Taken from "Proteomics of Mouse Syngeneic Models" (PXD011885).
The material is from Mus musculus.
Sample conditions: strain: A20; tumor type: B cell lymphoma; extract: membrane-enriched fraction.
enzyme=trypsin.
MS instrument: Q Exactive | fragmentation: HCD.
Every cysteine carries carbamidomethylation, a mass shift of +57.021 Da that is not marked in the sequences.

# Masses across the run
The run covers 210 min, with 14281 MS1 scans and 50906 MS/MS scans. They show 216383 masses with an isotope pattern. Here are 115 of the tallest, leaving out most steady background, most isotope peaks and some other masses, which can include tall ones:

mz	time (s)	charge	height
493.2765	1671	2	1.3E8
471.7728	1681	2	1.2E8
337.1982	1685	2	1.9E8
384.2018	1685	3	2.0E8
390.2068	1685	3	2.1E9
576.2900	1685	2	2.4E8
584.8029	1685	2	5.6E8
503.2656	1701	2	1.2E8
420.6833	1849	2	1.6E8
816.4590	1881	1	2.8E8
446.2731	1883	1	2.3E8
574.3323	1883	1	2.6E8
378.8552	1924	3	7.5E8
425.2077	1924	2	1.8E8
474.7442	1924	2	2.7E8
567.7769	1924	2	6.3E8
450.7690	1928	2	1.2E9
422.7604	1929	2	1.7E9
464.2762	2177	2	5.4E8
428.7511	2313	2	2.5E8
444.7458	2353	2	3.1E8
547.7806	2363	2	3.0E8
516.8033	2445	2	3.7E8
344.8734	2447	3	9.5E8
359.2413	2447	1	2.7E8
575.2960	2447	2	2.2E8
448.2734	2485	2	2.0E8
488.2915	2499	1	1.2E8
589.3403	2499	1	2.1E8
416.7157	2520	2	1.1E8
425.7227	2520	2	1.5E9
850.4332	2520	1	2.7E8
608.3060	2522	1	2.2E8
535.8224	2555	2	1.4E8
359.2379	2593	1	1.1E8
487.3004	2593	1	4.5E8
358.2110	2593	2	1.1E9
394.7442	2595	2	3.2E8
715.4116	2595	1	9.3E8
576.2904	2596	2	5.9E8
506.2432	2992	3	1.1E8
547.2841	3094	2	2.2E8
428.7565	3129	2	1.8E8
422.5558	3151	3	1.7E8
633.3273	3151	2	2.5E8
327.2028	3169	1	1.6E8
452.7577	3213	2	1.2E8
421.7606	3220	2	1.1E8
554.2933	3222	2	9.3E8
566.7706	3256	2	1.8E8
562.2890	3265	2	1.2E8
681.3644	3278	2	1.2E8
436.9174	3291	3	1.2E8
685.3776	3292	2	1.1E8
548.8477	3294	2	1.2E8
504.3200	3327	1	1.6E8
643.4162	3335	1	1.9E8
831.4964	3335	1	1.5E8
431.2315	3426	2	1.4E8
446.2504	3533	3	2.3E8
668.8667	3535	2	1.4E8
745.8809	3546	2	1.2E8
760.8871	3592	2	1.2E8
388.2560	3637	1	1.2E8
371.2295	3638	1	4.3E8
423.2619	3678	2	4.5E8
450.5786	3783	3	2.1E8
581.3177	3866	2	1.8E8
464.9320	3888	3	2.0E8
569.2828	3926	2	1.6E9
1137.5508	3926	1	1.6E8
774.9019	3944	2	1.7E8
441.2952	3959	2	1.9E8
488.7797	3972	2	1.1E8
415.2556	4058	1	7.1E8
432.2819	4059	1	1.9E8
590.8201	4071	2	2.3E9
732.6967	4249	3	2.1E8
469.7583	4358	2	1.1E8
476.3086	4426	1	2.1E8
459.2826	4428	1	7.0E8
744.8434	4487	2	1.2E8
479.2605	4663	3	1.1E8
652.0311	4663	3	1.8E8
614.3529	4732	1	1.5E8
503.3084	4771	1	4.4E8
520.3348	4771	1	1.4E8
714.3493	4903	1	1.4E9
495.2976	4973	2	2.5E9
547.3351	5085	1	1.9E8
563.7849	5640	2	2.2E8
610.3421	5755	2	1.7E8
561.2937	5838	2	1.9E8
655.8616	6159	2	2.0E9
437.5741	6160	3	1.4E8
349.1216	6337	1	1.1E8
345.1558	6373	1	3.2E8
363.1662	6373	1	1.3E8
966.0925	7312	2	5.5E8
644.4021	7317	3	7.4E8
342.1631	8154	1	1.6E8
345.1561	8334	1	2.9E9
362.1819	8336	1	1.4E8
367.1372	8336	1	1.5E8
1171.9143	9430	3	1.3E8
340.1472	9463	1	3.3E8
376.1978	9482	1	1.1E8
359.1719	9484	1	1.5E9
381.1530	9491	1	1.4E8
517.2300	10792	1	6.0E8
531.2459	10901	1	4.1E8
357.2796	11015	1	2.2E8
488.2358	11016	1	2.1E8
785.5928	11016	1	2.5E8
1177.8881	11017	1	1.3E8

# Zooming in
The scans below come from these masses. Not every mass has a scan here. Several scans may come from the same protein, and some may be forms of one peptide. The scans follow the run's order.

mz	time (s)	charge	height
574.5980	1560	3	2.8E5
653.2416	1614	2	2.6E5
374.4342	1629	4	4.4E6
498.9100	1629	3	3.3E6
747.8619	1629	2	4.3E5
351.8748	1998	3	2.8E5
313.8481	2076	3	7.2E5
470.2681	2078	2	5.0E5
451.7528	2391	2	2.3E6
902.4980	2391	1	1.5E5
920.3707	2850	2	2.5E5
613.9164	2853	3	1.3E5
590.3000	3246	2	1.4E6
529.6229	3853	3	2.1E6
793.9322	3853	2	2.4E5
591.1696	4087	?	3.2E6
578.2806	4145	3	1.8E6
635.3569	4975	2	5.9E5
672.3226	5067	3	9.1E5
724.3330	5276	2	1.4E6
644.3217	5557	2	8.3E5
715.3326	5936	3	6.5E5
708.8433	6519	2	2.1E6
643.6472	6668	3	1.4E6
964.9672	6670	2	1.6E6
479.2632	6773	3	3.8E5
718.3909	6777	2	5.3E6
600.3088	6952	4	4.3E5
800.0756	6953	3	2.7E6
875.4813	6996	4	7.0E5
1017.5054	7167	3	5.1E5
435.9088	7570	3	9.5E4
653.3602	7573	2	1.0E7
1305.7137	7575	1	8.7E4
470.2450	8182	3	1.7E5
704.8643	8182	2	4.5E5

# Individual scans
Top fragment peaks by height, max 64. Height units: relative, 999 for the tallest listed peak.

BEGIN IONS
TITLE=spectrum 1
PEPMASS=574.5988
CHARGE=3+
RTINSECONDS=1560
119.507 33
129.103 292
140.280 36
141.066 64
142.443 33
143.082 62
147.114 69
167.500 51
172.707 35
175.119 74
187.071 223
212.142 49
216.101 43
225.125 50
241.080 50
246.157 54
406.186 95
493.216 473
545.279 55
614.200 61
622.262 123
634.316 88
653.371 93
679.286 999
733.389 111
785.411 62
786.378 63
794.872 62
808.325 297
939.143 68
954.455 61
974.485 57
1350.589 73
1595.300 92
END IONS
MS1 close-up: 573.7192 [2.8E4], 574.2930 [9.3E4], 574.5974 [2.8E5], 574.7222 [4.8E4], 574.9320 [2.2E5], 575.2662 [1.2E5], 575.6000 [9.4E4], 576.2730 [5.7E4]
Ranking: {"AATKPTTNEEGESCAR": "high, 99%"}
Assignments: y1 = 175.119; y2 = 246.157; y3 = 406.186; y4 = 493.216; y5 = 622.262; y6 = 679.286; y7 = 808.325; b2 = 143.082; b8 = 785.411; b7-H2O = 653.371; EG internal = 187.071

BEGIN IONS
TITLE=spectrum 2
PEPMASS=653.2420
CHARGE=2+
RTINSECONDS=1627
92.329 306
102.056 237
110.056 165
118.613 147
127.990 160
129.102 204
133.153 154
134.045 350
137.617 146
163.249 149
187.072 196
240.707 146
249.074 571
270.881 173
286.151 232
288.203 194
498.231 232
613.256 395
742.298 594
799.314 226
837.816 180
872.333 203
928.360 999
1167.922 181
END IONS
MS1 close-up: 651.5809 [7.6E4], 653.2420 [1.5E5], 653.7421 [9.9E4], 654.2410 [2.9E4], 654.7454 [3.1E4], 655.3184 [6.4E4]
Ranking: {"REPDDEGEEDD": "high, 99%"}
Assignments: y1 = 134.045; y2 = 249.074; b2 = 286.151; b4 = 498.231; b5 = 613.256; b6 = 742.298; b7 = 799.314; b8 = 928.360; EG internal = 187.072; imm. E = 102.056

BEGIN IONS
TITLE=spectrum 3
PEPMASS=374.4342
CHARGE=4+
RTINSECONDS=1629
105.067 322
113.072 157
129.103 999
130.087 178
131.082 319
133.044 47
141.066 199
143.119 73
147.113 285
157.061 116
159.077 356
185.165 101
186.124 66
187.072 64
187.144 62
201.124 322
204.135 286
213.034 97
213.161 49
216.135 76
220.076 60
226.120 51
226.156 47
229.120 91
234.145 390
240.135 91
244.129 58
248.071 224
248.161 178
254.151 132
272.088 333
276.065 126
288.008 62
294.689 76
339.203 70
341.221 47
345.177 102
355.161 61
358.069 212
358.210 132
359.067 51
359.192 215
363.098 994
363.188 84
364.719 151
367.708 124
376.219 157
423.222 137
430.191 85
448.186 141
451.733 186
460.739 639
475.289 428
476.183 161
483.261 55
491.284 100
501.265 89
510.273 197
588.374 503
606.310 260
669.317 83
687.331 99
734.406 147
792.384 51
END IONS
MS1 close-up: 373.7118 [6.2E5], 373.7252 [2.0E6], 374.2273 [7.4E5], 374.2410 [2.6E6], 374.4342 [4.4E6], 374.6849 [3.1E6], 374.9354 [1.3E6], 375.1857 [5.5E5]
Ranking: {"SCDLVGEKDKESK": "high, 99%"}
Assignments: y1 = 147.113; y2 = 234.145; y3 = 363.188; y4 = 491.284; y5 = 606.310; y6 = 734.406; y6 2+ = 367.708; y8 2+ = 460.739; y9 2+ = 510.273; b2 = 248.071; b3 = 363.098; b4 = 476.183; y1-H2O = 129.103; y1-NH3 = 130.087; y2-H2O = 216.135; y3-H2O = 345.177; y6-NH3 2+ = 359.192; y7-H2O 2+ = 423.222; y8-H2O 2+ = 451.733; y9-H2O 2+ = 501.265; a2 = 220.076; a4 = 448.186; GEKD internal = 430.191; imm. C(cam) = 133.044

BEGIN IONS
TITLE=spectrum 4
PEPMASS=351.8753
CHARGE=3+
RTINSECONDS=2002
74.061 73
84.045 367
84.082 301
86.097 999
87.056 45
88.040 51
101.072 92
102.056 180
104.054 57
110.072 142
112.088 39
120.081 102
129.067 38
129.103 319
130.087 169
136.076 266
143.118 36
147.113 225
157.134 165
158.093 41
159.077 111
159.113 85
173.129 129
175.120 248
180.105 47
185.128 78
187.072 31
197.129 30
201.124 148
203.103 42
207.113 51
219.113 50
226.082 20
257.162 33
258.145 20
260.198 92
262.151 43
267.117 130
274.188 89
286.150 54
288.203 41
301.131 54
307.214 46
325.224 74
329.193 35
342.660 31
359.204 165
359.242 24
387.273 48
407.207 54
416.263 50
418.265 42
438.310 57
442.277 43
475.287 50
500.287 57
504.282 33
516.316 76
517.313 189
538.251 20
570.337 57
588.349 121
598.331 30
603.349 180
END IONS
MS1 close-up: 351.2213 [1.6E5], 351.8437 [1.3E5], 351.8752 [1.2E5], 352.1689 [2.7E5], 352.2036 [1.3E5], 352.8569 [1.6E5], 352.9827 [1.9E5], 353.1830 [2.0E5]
Ranking: {"KPVLQEPSR": "high, 98%"}
Assignments: y1 = 175.120; y2 = 262.151; y3 = 359.204; y3 2+ = 180.105; b3 = 325.224; b4 = 438.310; y1-NH3 = 158.093; b3-H2O = 307.214; imm. E-H2O = 84.045; imm. K-NH3 = 84.082; imm. L/I = 86.097; imm. Q = 101.072; imm. E = 102.056; imm. R-NH3 = 112.088

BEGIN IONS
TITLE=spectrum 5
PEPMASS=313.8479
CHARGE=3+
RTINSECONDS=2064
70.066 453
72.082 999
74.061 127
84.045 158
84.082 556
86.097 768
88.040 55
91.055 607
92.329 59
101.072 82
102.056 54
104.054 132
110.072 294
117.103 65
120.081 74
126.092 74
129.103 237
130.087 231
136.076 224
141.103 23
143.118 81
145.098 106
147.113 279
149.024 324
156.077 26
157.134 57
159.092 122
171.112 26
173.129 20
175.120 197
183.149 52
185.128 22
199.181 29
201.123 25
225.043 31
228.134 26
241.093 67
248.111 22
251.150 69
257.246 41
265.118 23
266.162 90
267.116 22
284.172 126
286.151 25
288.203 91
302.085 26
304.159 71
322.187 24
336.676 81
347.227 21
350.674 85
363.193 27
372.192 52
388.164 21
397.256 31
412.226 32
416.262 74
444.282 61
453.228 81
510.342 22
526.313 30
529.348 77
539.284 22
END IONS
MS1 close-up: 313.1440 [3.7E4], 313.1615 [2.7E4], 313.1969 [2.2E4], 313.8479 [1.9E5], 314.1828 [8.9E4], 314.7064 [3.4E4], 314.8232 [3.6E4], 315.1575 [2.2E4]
Ranking: {"VQSDLLHK": "fairly high, 95%"}
Assignments: y1 = 147.113; y1 2+ = 74.061; y2 = 284.172; y3 = 397.256; y4 = 510.342; b2 = 228.134; y1-H2O = 129.103; y1-NH3 = 130.087; y2-H2O = 266.162; y7-NH3 2+ = 412.226; imm. V = 72.082; imm. Q-NH3 = 84.045; imm. K-NH3 = 84.082; imm. L/I = 86.097; imm. D = 88.040; imm. Q = 101.072; imm. H = 110.072

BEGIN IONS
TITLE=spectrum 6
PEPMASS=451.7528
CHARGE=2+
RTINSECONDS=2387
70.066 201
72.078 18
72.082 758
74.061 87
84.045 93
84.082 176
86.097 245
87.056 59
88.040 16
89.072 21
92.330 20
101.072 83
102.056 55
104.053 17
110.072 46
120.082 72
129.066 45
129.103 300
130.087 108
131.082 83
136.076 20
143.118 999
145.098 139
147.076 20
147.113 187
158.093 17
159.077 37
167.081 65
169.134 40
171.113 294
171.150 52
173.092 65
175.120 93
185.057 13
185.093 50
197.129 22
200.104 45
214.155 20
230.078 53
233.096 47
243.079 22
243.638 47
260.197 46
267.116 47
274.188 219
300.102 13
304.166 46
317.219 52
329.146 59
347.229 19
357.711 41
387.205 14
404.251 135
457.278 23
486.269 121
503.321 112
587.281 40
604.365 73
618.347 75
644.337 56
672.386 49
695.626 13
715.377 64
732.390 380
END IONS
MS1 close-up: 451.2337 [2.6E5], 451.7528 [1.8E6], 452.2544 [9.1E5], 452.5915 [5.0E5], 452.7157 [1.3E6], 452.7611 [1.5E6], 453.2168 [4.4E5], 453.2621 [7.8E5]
Ranking: {"AVNDVSGLK": "high, 99%"}
Assignments: y1 = 147.113; y2 = 260.197; y3 = 317.219; y4 = 404.251; y5 = 503.321; y6 = 618.347; y7 = 732.390; b2 = 171.113; y1-H2O = 129.103; y1-NH3 = 130.087; a2 = 143.118; ND internal = 230.078; VND internal = 329.146; imm. V = 72.082; imm. K-NH3 = 84.082; imm. L/I = 86.097; imm. N = 87.056; imm. D = 88.040

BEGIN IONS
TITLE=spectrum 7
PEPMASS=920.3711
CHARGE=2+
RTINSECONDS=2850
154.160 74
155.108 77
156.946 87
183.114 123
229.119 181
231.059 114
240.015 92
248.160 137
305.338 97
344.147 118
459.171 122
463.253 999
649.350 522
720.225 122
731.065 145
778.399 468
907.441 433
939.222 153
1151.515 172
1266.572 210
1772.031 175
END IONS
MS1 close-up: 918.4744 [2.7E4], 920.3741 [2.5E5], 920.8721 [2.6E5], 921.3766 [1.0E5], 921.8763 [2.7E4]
Ranking: {"LDDDDDDEEESVSQTK": "high, 99%"}
Assignments: y2 = 248.160; y4 = 463.253; y6 = 649.350; y7 = 778.399; y8 = 907.441; y10 = 1151.515; b2 = 229.119; b3 = 344.147; b4 = 459.171

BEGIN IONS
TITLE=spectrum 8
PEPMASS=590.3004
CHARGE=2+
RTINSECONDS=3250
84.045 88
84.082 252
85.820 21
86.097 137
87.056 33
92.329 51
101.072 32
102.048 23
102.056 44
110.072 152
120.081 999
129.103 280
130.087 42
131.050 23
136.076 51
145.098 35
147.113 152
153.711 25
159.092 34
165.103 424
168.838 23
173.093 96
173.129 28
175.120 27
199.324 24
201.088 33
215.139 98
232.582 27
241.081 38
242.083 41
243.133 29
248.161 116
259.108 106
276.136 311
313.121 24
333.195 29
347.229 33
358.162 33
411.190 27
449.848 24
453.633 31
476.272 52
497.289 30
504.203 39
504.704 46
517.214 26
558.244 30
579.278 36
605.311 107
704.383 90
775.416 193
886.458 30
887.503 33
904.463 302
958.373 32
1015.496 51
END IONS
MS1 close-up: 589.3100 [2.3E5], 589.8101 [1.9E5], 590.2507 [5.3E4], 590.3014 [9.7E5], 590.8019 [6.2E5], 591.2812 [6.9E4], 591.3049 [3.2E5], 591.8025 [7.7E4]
Ranking: {"FQEAVEEVTK": "high, 99%"}
Assignments: y1 = 147.113; y2 = 248.161; y3 = 347.229; y4 = 476.272; y5 = 605.311; y6 = 704.383; y7 = 775.416; y8 = 904.463; b2 = 276.136; y1-H2O = 129.103; y1-NH3 = 130.087; y8-H2O = 886.458; y9-NH3 = 1015.496; b2-NH3 = 259.108; EA-CO internal = 173.093; EA internal = 201.088; VEE internal = 358.162; imm. E-H2O = 84.045; imm. K-NH3 = 84.082; imm. Q = 101.072; imm. E = 102.056; imm. F = 120.081

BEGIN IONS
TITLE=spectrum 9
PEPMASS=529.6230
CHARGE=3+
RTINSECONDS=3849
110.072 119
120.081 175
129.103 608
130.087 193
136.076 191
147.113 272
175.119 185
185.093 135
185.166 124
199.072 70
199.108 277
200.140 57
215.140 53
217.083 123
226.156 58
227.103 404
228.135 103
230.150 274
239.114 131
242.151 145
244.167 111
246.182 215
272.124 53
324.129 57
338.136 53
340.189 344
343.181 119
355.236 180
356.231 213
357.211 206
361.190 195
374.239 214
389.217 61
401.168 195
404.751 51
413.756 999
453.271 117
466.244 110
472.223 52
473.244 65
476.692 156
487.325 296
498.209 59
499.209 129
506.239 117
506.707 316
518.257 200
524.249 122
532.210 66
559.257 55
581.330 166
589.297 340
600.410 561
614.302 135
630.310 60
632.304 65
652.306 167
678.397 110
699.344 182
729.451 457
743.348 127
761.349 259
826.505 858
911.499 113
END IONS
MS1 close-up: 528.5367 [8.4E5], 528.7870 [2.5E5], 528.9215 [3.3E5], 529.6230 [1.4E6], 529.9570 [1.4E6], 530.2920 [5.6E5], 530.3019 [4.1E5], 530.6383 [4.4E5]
Ranking: {"TKMPSSEPELIQVK": "high, 99%"}
Assignments: y1 = 147.113; y2 = 246.182; y3 = 374.239; y4 = 487.325; y4 2+ = 244.167; y5 = 600.410; y6 = 729.451; y7 = 826.505; y7 2+ = 413.756; b2 = 230.150; b3 = 361.190; b6 = 632.304; b7 = 761.349; y1-H2O = 129.103; y1-NH3 = 130.087; y3-H2O = 356.231; y3-NH3 = 357.211; y7-H2O 2+ = 404.751; b3-H2O = 343.181; b6-H2O = 614.302; b7-H2O = 743.348; PS internal = 185.093; SE-H2O internal = 199.072; EP-CO internal = 199.108; QV-CO internal = 200.140; SE internal = 217.083; EP internal = 227.103; QV internal = 228.135; IQ internal = 242.151; PSS internal = 272.124; PEL internal = 340.189; LIQ internal = 355.236; PSSE internal = 401.168; PELI internal = 453.271; PELIQ internal = 581.330

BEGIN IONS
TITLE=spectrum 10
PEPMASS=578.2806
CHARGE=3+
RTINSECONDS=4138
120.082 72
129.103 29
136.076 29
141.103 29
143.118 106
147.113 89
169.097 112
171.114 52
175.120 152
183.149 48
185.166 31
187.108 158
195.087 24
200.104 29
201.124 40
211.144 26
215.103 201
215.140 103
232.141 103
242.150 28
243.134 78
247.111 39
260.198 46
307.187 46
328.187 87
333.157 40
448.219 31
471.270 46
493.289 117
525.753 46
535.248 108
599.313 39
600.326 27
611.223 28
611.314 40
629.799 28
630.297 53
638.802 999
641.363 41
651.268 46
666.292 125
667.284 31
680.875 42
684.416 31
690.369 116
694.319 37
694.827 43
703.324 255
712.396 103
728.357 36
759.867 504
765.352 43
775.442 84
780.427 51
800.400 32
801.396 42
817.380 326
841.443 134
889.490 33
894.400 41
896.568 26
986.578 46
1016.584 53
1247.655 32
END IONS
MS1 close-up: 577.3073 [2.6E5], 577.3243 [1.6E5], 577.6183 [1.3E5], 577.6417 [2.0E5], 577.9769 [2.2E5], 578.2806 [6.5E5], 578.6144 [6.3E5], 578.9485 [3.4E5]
Ranking: {"VDLEPEREVMSSEGR": "high, 99%"}
Assignments: y1 = 175.120; y2 = 232.141; y4 = 448.219; y5 = 535.248; y6 = 666.292; y7 = 765.352; y8 = 894.400; y9 2+ = 525.753; y11 2+ = 638.802; y12 2+ = 703.324; y13 2+ = 759.867; y14 2+ = 817.380; b2 = 215.103; b3 = 328.187; y11-H2O 2+ = 629.799; y12-H2O 2+ = 694.319; a2 = 187.108; LE-CO internal = 215.140; LE internal = 243.134; PEREV internal = 611.314

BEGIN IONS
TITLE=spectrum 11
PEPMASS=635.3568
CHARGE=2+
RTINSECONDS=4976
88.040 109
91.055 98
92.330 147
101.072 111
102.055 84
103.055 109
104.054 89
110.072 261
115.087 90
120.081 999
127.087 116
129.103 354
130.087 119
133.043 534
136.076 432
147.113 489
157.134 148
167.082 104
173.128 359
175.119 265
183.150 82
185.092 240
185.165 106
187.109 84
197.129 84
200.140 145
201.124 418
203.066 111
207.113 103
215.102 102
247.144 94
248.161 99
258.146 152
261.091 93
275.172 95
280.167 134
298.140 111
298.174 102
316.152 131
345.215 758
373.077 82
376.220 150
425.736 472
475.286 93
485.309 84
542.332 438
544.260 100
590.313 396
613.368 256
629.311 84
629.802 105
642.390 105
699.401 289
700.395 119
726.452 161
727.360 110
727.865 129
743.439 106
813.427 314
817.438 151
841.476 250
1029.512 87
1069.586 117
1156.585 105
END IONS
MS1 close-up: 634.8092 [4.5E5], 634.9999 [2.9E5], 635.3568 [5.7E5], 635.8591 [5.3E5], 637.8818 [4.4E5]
Ranking: {"LSDIDLAGPLQK": "high, 99%"}
Assignments: y1 = 147.113; y2 = 275.172; y4 = 485.309; y5 = 542.332; y6 = 613.368; y7 = 726.452; y8 = 841.476; y10 = 1069.586; b2 = 201.124; b3 = 316.152; b5 = 544.260; y1-H2O = 129.103; y1-NH3 = 130.087; y2-NH3 = 258.146; b3-H2O = 298.140; a2 = 173.128; imm. D = 88.040; imm. Q = 101.072

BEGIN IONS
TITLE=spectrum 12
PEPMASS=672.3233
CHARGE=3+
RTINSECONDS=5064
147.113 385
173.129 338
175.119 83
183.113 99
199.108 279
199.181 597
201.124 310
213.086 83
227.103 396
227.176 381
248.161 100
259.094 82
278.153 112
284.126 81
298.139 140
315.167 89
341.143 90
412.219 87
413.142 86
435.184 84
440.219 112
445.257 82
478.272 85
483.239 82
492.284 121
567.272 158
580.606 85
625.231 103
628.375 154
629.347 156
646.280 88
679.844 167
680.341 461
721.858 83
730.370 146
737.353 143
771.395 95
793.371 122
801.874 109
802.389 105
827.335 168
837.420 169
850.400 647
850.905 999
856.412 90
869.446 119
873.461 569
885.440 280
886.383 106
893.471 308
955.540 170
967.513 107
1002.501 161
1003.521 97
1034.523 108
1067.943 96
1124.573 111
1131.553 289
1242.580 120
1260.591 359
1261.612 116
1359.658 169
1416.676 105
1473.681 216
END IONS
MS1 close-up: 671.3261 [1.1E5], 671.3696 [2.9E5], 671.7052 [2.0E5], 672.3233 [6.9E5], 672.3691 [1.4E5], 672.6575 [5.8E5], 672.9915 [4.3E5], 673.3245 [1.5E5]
Ranking: {"LSDPEGGVEEEPFHTIMK": "high, 99%"}
Assignments: y1 = 147.113; y2 = 278.153; y4 = 492.284; y5 = 629.347; y7 = 873.461; y8 = 1002.501; y9 = 1131.553; y10 = 1260.591; y11 = 1359.658; y11 2+ = 680.341; y12 = 1416.676; y13 = 1473.681; y13 2+ = 737.353; y14 2+ = 801.874; y15 2+ = 850.400; y15 3+ = 567.272; b2 = 201.124; y10-H2O = 1242.580; y14-NH3 2+ = 793.371; b2-H2O = 183.113; b3-H2O = 298.139; a2 = 173.129; PE-CO internal = 199.108; DP internal = 213.086; PE internal = 227.103; EE internal = 259.094; PEG internal = 284.126; PEGG internal = 341.143; HTIM internal = 483.239; y15 2+ isotope = 850.905

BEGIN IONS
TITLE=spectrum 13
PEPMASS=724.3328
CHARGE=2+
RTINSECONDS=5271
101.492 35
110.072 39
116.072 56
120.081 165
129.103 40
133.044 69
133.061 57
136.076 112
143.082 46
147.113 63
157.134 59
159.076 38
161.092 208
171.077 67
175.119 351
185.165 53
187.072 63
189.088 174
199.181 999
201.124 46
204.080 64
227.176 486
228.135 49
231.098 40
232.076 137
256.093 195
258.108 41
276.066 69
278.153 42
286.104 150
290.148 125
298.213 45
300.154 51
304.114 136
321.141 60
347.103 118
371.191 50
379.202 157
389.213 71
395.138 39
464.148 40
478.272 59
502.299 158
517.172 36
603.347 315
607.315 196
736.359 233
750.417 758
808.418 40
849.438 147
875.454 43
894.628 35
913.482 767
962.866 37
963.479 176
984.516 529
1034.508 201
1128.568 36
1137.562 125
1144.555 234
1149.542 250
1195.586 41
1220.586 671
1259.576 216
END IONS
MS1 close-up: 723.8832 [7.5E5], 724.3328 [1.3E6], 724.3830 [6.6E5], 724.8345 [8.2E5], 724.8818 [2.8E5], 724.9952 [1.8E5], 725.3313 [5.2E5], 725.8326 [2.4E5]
Ranking: {"TSDCAYFTLVDR": "high, 99%"}
Assignments: y1 = 175.119; y2 = 290.148; y3 = 389.213; y4 = 502.299; y5 = 603.347; y6 = 750.417; y7 = 913.482; y8 = 984.516; y9 = 1144.555; y10 = 1259.576; b2 = 189.088; b3 = 304.114; b4 = 464.148; b2-H2O = 171.077; b3-H2O = 286.104; b5-H2O = 517.172; a2 = 161.092; CA-CO internal = 204.080; CA internal = 232.076; DC internal = 276.066; DCA internal = 347.103; CAY internal = 395.138; imm. F = 120.081; imm. C(cam) = 133.044; imm. Y = 136.076
Probable second peptide in the scan: LLADANLEEVTMK/2 at m/z 723.88, with y1 = 147.113; b2 = 227.176; y2 = 278.153; b3 = 298.213; y3 = 379.202; y4 = 478.272; y5 = 607.315; y6 = 736.359; y7 = 849.438; y8 = 963.479; y10 = 1149.542; y11 = 1220.586

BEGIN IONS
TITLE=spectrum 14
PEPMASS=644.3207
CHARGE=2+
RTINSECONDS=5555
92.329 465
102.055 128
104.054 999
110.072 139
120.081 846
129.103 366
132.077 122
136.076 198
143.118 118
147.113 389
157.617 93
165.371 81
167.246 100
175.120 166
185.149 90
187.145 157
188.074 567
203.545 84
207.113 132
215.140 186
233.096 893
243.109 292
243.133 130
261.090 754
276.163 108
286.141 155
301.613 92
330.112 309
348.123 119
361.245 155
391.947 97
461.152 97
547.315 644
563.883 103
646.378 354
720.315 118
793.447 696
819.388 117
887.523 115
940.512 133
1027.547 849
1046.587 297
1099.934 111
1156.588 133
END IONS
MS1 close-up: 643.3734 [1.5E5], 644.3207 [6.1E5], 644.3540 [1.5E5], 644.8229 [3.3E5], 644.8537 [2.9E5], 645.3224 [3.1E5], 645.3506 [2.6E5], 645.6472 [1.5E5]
Ranking: {"MESFFVGETLK": "high, 99%"}
Assignments: y1 = 147.113; y3 = 361.245; y5 = 547.315; y6 = 646.378; y7 = 793.447; y8 = 940.512; y9 = 1027.547; y10 = 1156.588; b2 = 261.090; b3 = 348.123; y1-H2O = 129.103; b3-H2O = 330.112; a2 = 233.096; TL-CO internal = 187.145; TL internal = 215.140; VGE internal = 286.141; imm. E = 102.055; imm. M = 104.054; imm. F = 120.081

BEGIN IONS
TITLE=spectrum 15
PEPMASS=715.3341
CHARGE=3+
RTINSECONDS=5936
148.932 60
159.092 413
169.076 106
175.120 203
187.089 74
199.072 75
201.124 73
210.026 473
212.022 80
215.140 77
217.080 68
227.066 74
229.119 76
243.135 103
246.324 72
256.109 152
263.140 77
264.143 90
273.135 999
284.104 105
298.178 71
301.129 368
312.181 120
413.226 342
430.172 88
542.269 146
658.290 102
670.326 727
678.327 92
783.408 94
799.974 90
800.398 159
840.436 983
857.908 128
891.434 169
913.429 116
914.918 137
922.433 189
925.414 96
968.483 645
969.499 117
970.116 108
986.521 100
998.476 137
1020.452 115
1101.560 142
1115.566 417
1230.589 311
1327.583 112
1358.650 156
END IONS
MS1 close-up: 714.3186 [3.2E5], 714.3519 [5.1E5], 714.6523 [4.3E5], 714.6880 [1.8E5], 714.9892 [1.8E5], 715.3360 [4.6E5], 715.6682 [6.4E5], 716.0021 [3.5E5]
Ranking: {"NWEDLQQDFQGIQETHR": "high, 99%"}
Assignments: y1 = 175.120; y2 = 312.181; y3 = 413.226; y4 = 542.269; y5 = 670.326; y6 = 783.408; y7 = 840.436; y8 = 968.483; y9 = 1115.566; y10 = 1230.589; y11 = 1358.650; y13 2+ = 800.398; y14 2+ = 857.908; y15 2+ = 922.433; b2 = 301.129; b3 = 430.172; b5 = 658.290; y15-H2O 2+ = 913.429; b2-NH3 = 284.104; a2 = 273.135; DL-CO internal = 201.124; DL internal = 229.119; imm. W = 159.092

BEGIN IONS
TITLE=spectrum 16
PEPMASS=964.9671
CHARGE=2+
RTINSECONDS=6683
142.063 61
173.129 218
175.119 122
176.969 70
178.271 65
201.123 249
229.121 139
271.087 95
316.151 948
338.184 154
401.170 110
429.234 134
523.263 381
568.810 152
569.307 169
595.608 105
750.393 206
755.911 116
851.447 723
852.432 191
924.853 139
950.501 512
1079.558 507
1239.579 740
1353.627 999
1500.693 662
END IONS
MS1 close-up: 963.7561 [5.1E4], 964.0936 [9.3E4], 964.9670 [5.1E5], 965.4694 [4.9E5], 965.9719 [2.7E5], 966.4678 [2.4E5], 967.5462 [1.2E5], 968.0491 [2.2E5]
Ranking: {"SLDLFNCEVTNLNAYR": "high, 99%"}
Assignments: y1 = 175.119; y2 = 338.184; y4 = 523.263; y6 = 750.393; y7 = 851.447; y8 = 950.501; y9 = 1079.558; y10 = 1239.579; y11 = 1353.627; y12 = 1500.693; b2 = 201.123; b3 = 316.151; b4 = 429.234; a2 = 173.129; LD internal = 229.121

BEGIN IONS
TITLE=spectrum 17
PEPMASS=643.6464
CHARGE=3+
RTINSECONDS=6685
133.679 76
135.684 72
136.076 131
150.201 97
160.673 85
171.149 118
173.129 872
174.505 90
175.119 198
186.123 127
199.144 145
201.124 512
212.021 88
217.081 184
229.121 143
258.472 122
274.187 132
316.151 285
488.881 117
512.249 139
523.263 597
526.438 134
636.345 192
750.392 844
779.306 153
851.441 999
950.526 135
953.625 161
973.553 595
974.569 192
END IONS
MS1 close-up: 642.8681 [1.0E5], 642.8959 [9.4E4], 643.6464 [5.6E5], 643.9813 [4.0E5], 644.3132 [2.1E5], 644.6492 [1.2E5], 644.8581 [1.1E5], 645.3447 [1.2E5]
Same neutral mass as scan 16, at another charge and at about the same time. Shared peaks include that scan's b2, b3, y1, y4, y6 and y7.
Ranking: {"SLDLFNCEVTNLNAYR": "fairly high, 90%"}
Assignments: y1 = 175.119; y4 = 523.263; y5 = 636.345; y6 = 750.392; y7 = 851.441; b2 = 201.124; b3 = 316.151; a2 = 173.129; LD internal = 229.121; imm. Y = 136.076

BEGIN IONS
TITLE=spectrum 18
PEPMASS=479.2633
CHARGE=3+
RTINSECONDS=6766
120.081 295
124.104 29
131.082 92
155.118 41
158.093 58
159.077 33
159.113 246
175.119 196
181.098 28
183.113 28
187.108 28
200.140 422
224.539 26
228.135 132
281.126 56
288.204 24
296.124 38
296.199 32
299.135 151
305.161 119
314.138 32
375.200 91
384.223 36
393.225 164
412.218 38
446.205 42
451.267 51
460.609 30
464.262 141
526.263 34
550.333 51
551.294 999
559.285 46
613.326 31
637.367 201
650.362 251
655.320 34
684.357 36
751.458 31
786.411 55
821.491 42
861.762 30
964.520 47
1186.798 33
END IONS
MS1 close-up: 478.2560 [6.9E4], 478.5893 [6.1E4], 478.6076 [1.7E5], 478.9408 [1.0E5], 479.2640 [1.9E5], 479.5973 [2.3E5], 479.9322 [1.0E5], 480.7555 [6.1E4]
Ranking: {"NIFPSNLVSAAFR": "high, 99%"}
Assignments: y1 = 175.119; y3 = 393.225; y4 = 464.262; y5 = 551.294; y6 = 650.362; y9 = 964.520; b2 = 228.135; b3 = 375.200; b5 = 559.285; b7 = 786.411; y1-NH3 = 158.093; y2-NH3 = 305.161; b6-H2O = 655.320; a2 = 200.140; SA-CO internal = 131.082; SA internal = 159.077; VS-CO internal = 159.113; VS internal = 187.108; PSN-H2O internal = 281.126; PSN internal = 299.135; PSNL internal = 412.218; FPSN internal = 446.205; imm. F = 120.081

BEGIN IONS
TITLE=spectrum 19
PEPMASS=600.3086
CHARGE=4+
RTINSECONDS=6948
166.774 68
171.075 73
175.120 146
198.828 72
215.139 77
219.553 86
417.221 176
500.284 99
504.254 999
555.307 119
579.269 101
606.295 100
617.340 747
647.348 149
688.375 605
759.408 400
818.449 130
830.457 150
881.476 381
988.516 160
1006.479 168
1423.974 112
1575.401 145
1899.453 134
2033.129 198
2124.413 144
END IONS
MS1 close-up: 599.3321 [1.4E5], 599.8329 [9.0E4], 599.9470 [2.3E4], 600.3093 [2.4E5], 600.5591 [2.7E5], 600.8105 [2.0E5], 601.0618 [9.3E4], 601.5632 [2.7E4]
Ranking: {"KNFESLSEAFSVASAAAALSQNR": "fairly high, 90%"}
Assignments: y1 = 175.120; y3 = 417.221; y4 = 504.254; y5 = 617.340; y6 = 688.375; y7 = 759.408; y8 = 830.457; y10 = 988.516; b5 = 606.295; b9 = 1006.479

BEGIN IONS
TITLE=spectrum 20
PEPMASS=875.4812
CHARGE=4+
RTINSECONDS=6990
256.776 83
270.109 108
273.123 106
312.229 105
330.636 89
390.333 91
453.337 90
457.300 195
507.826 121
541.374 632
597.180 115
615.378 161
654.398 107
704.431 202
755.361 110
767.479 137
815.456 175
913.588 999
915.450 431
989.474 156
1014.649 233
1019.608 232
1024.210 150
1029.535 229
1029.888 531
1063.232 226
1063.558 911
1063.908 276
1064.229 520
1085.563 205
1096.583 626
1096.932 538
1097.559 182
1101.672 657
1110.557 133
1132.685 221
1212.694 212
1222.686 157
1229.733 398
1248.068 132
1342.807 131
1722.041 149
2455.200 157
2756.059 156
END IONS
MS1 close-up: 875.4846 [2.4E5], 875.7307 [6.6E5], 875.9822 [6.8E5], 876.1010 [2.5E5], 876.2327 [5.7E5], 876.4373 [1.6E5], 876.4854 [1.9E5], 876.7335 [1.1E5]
Ranking: {"IVVTGNNEDISFSRPADLDLIQSTPFKPLALK": "fairly high, 90%"}
Assignments: y5 = 541.374; y8 = 913.588; y8 2+ = 457.300; y9 = 1014.649; y9 2+ = 507.826; y10 = 1101.672; y11 = 1229.733; y11 2+ = 615.378; y12 = 1342.807; y22 2+ = 1222.686; y22 3+ = 815.456; y28 3+ = 1029.535; y29 3+ = 1063.232; b3 = 312.229; y11-NH3 = 1212.694; TGN internal = 273.123; PFKPLA internal = 654.398

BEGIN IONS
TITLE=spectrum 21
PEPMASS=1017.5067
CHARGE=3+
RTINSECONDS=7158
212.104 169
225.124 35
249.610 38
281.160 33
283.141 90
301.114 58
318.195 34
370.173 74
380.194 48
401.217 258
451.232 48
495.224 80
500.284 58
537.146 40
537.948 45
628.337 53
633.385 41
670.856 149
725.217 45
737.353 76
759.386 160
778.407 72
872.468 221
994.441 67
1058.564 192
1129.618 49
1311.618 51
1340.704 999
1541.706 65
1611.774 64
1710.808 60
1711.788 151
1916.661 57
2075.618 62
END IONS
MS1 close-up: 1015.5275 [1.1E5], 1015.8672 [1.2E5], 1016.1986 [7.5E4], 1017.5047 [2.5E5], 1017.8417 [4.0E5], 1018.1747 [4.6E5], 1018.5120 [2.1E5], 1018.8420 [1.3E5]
Ranking: {"VAPPNADLEQEFQDGVPNASVIMQVPER": "fairly high, 90%"}
Assignments: y3 = 401.217; y4 = 500.284; y5 = 628.337; y6 = 759.386; y6 2+ = 380.194; y7 = 872.468; y9 = 1058.564; y10 = 1129.618; y12 = 1340.704; y12 2+ = 670.856; b8 = 778.407; b12 = 1311.618; b16 = 1710.808; PN internal = 212.104; PNA internal = 283.141; NAD internal = 301.114; PNAS internal = 370.173; PPNAD internal = 495.224

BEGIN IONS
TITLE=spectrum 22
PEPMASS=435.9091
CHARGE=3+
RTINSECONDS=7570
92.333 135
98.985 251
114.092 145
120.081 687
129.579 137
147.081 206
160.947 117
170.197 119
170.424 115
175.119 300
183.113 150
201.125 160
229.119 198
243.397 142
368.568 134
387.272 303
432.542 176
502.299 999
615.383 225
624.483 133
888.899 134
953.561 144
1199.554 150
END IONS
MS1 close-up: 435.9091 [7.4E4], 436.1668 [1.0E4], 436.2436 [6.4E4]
Ranking: {"EVLDSFLDLVR": "high, 99%"}
Assignments: y1 = 175.119; y3 = 387.272; y4 = 502.299; y5 = 615.383; b2 = 229.119; a2 = 201.125; imm. F = 120.081

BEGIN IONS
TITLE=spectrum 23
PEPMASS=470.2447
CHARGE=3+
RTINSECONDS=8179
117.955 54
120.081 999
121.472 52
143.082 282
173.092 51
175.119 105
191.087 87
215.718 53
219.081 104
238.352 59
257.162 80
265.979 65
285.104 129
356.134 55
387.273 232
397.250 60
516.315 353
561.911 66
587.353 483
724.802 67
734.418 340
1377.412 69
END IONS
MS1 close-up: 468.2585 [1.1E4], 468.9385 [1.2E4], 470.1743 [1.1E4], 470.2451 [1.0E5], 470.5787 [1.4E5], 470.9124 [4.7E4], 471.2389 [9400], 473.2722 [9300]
Ranking: {"SMVDELFAEIVR": "high, 99%"}
Assignments: y1 = 175.119; y3 = 387.273; y4 = 516.315; y5 = 587.353; y6 = 734.418; b2 = 219.081; y2-NH3 = 257.162; a2 = 191.087; imm. F = 120.081

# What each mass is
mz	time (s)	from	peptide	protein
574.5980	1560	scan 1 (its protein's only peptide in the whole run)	AATKPTTNEEGESCAR	Aplf (rests on one peptide)
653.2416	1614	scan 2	REPDDEGEEDD	Anp32a
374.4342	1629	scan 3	SCDLVGEKDKESK	M6pr
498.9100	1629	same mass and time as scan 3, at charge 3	SCDLVGEKDKESK	M6pr
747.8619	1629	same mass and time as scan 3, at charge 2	SCDLVGEKDKESK	M6pr
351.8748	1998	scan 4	KPVLQEPSR	Rbm34
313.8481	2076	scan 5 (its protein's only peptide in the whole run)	VQSDLLHK	Slc38a1 (rests on one peptide)
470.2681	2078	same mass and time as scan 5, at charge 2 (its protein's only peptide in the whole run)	VQSDLLHK	Slc38a1 (rests on one peptide)
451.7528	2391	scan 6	AVNDVSGLK	Ebna1bp2
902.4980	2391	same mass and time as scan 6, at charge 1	AVNDVSGLK	Ebna1bp2
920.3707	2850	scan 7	LDDDDDDEEESVSQTK	Rbm34
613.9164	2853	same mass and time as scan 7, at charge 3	LDDDDDDEEESVSQTK	Rbm34
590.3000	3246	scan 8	FQEAVEEVTK	Man1b1
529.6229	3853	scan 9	TKMPSSEPELIQVK	Slc1a5
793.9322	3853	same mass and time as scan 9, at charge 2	TKMPSSEPELIQVK	Slc1a5
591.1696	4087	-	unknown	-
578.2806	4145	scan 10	VDLEPEREVMSSEGR	Rap2c
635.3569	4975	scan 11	LSDIDLAGPLQK	Ncapd2
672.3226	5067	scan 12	LSDPEGGVEEEPFHTIMK	Ncapd2
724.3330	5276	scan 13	TSDCAYFTLVDR	Smpd4
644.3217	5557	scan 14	MESFFVGETLK	Man1b1
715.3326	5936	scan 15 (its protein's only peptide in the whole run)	NWEDLQQDFQGIQETHR	Tmem120a (rests on one peptide)
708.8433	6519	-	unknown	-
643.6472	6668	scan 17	SLDLFNCEVTNLNAYR	Anp32a
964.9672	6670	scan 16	SLDLFNCEVTNLNAYR	Anp32a
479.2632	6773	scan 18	NIFPSNLVSAAFR	Slc1a5
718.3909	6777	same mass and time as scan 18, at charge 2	NIFPSNLVSAAFR	Slc1a5
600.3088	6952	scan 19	KNFESLSEAFSVASAAAALSQNR	Rpn2
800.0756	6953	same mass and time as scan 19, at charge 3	KNFESLSEAFSVASAAAALSQNR	Rpn2
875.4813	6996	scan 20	IVVTGNNEDISFSRPADLDLIQSTPFKPLALK	Mff
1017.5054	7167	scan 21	VAPPNADLEQEFQDGVPNASVIMQVPER	Mff
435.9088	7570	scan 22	EVLDSFLDLVR	Slc1a5
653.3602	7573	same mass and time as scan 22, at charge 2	EVLDSFLDLVR	Slc1a5
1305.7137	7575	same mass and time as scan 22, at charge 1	EVLDSFLDLVR	Slc1a5
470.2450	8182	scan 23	SMVDELFAEIVR	Rap2c
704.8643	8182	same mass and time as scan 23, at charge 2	SMVDELFAEIVR	Rap2c

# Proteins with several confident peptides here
- Scans 2, 16 and 17: 2 peptides of Acidic leucine-rich nuclear phosphoprotein 32 family member A (Anp32a, O35381). These scans cover residues 117-132 and 237-247 of its 247 residues.
- Scans 4 and 7: 2 peptides of RNA-binding protein 34 (Rbm34, Q8C5L7). These scans cover residues 82-106 of its 442 residues.
- Scans 8 and 14: 2 peptides of Endoplasmic reticulum mannosyl-oligosaccharide 1,2-alpha-mannosidase (Man1b1, A2AJ15). These scans cover residues 376-385 and 615-625 of its 658 residues.
- Scans 9, 18 and 22: 3 peptides of Amino acid transporter (Slc1a5, Q3UFR4). These scans cover residues 182-205 and 503-516 of its 555 residues.
- Scans 10 and 23: 2 peptides of Ras-related protein Rap-2c (Rap2c, Q8BU31). These scans cover residues 118-132 and 151-162 of its 183 residues.
- Scans 11 and 12: 2 peptides of Condensin complex subunit 1 (Ncapd2, Q8K2Z4). These scans cover residues 441-452 and 1164-1181 of its 1392 residues.
- Scans 20 and 21: 2 peptides of Mitochondrial fission factor (Mff, Q6PCP5). These scans cover residues 29-88 of its 291 residues.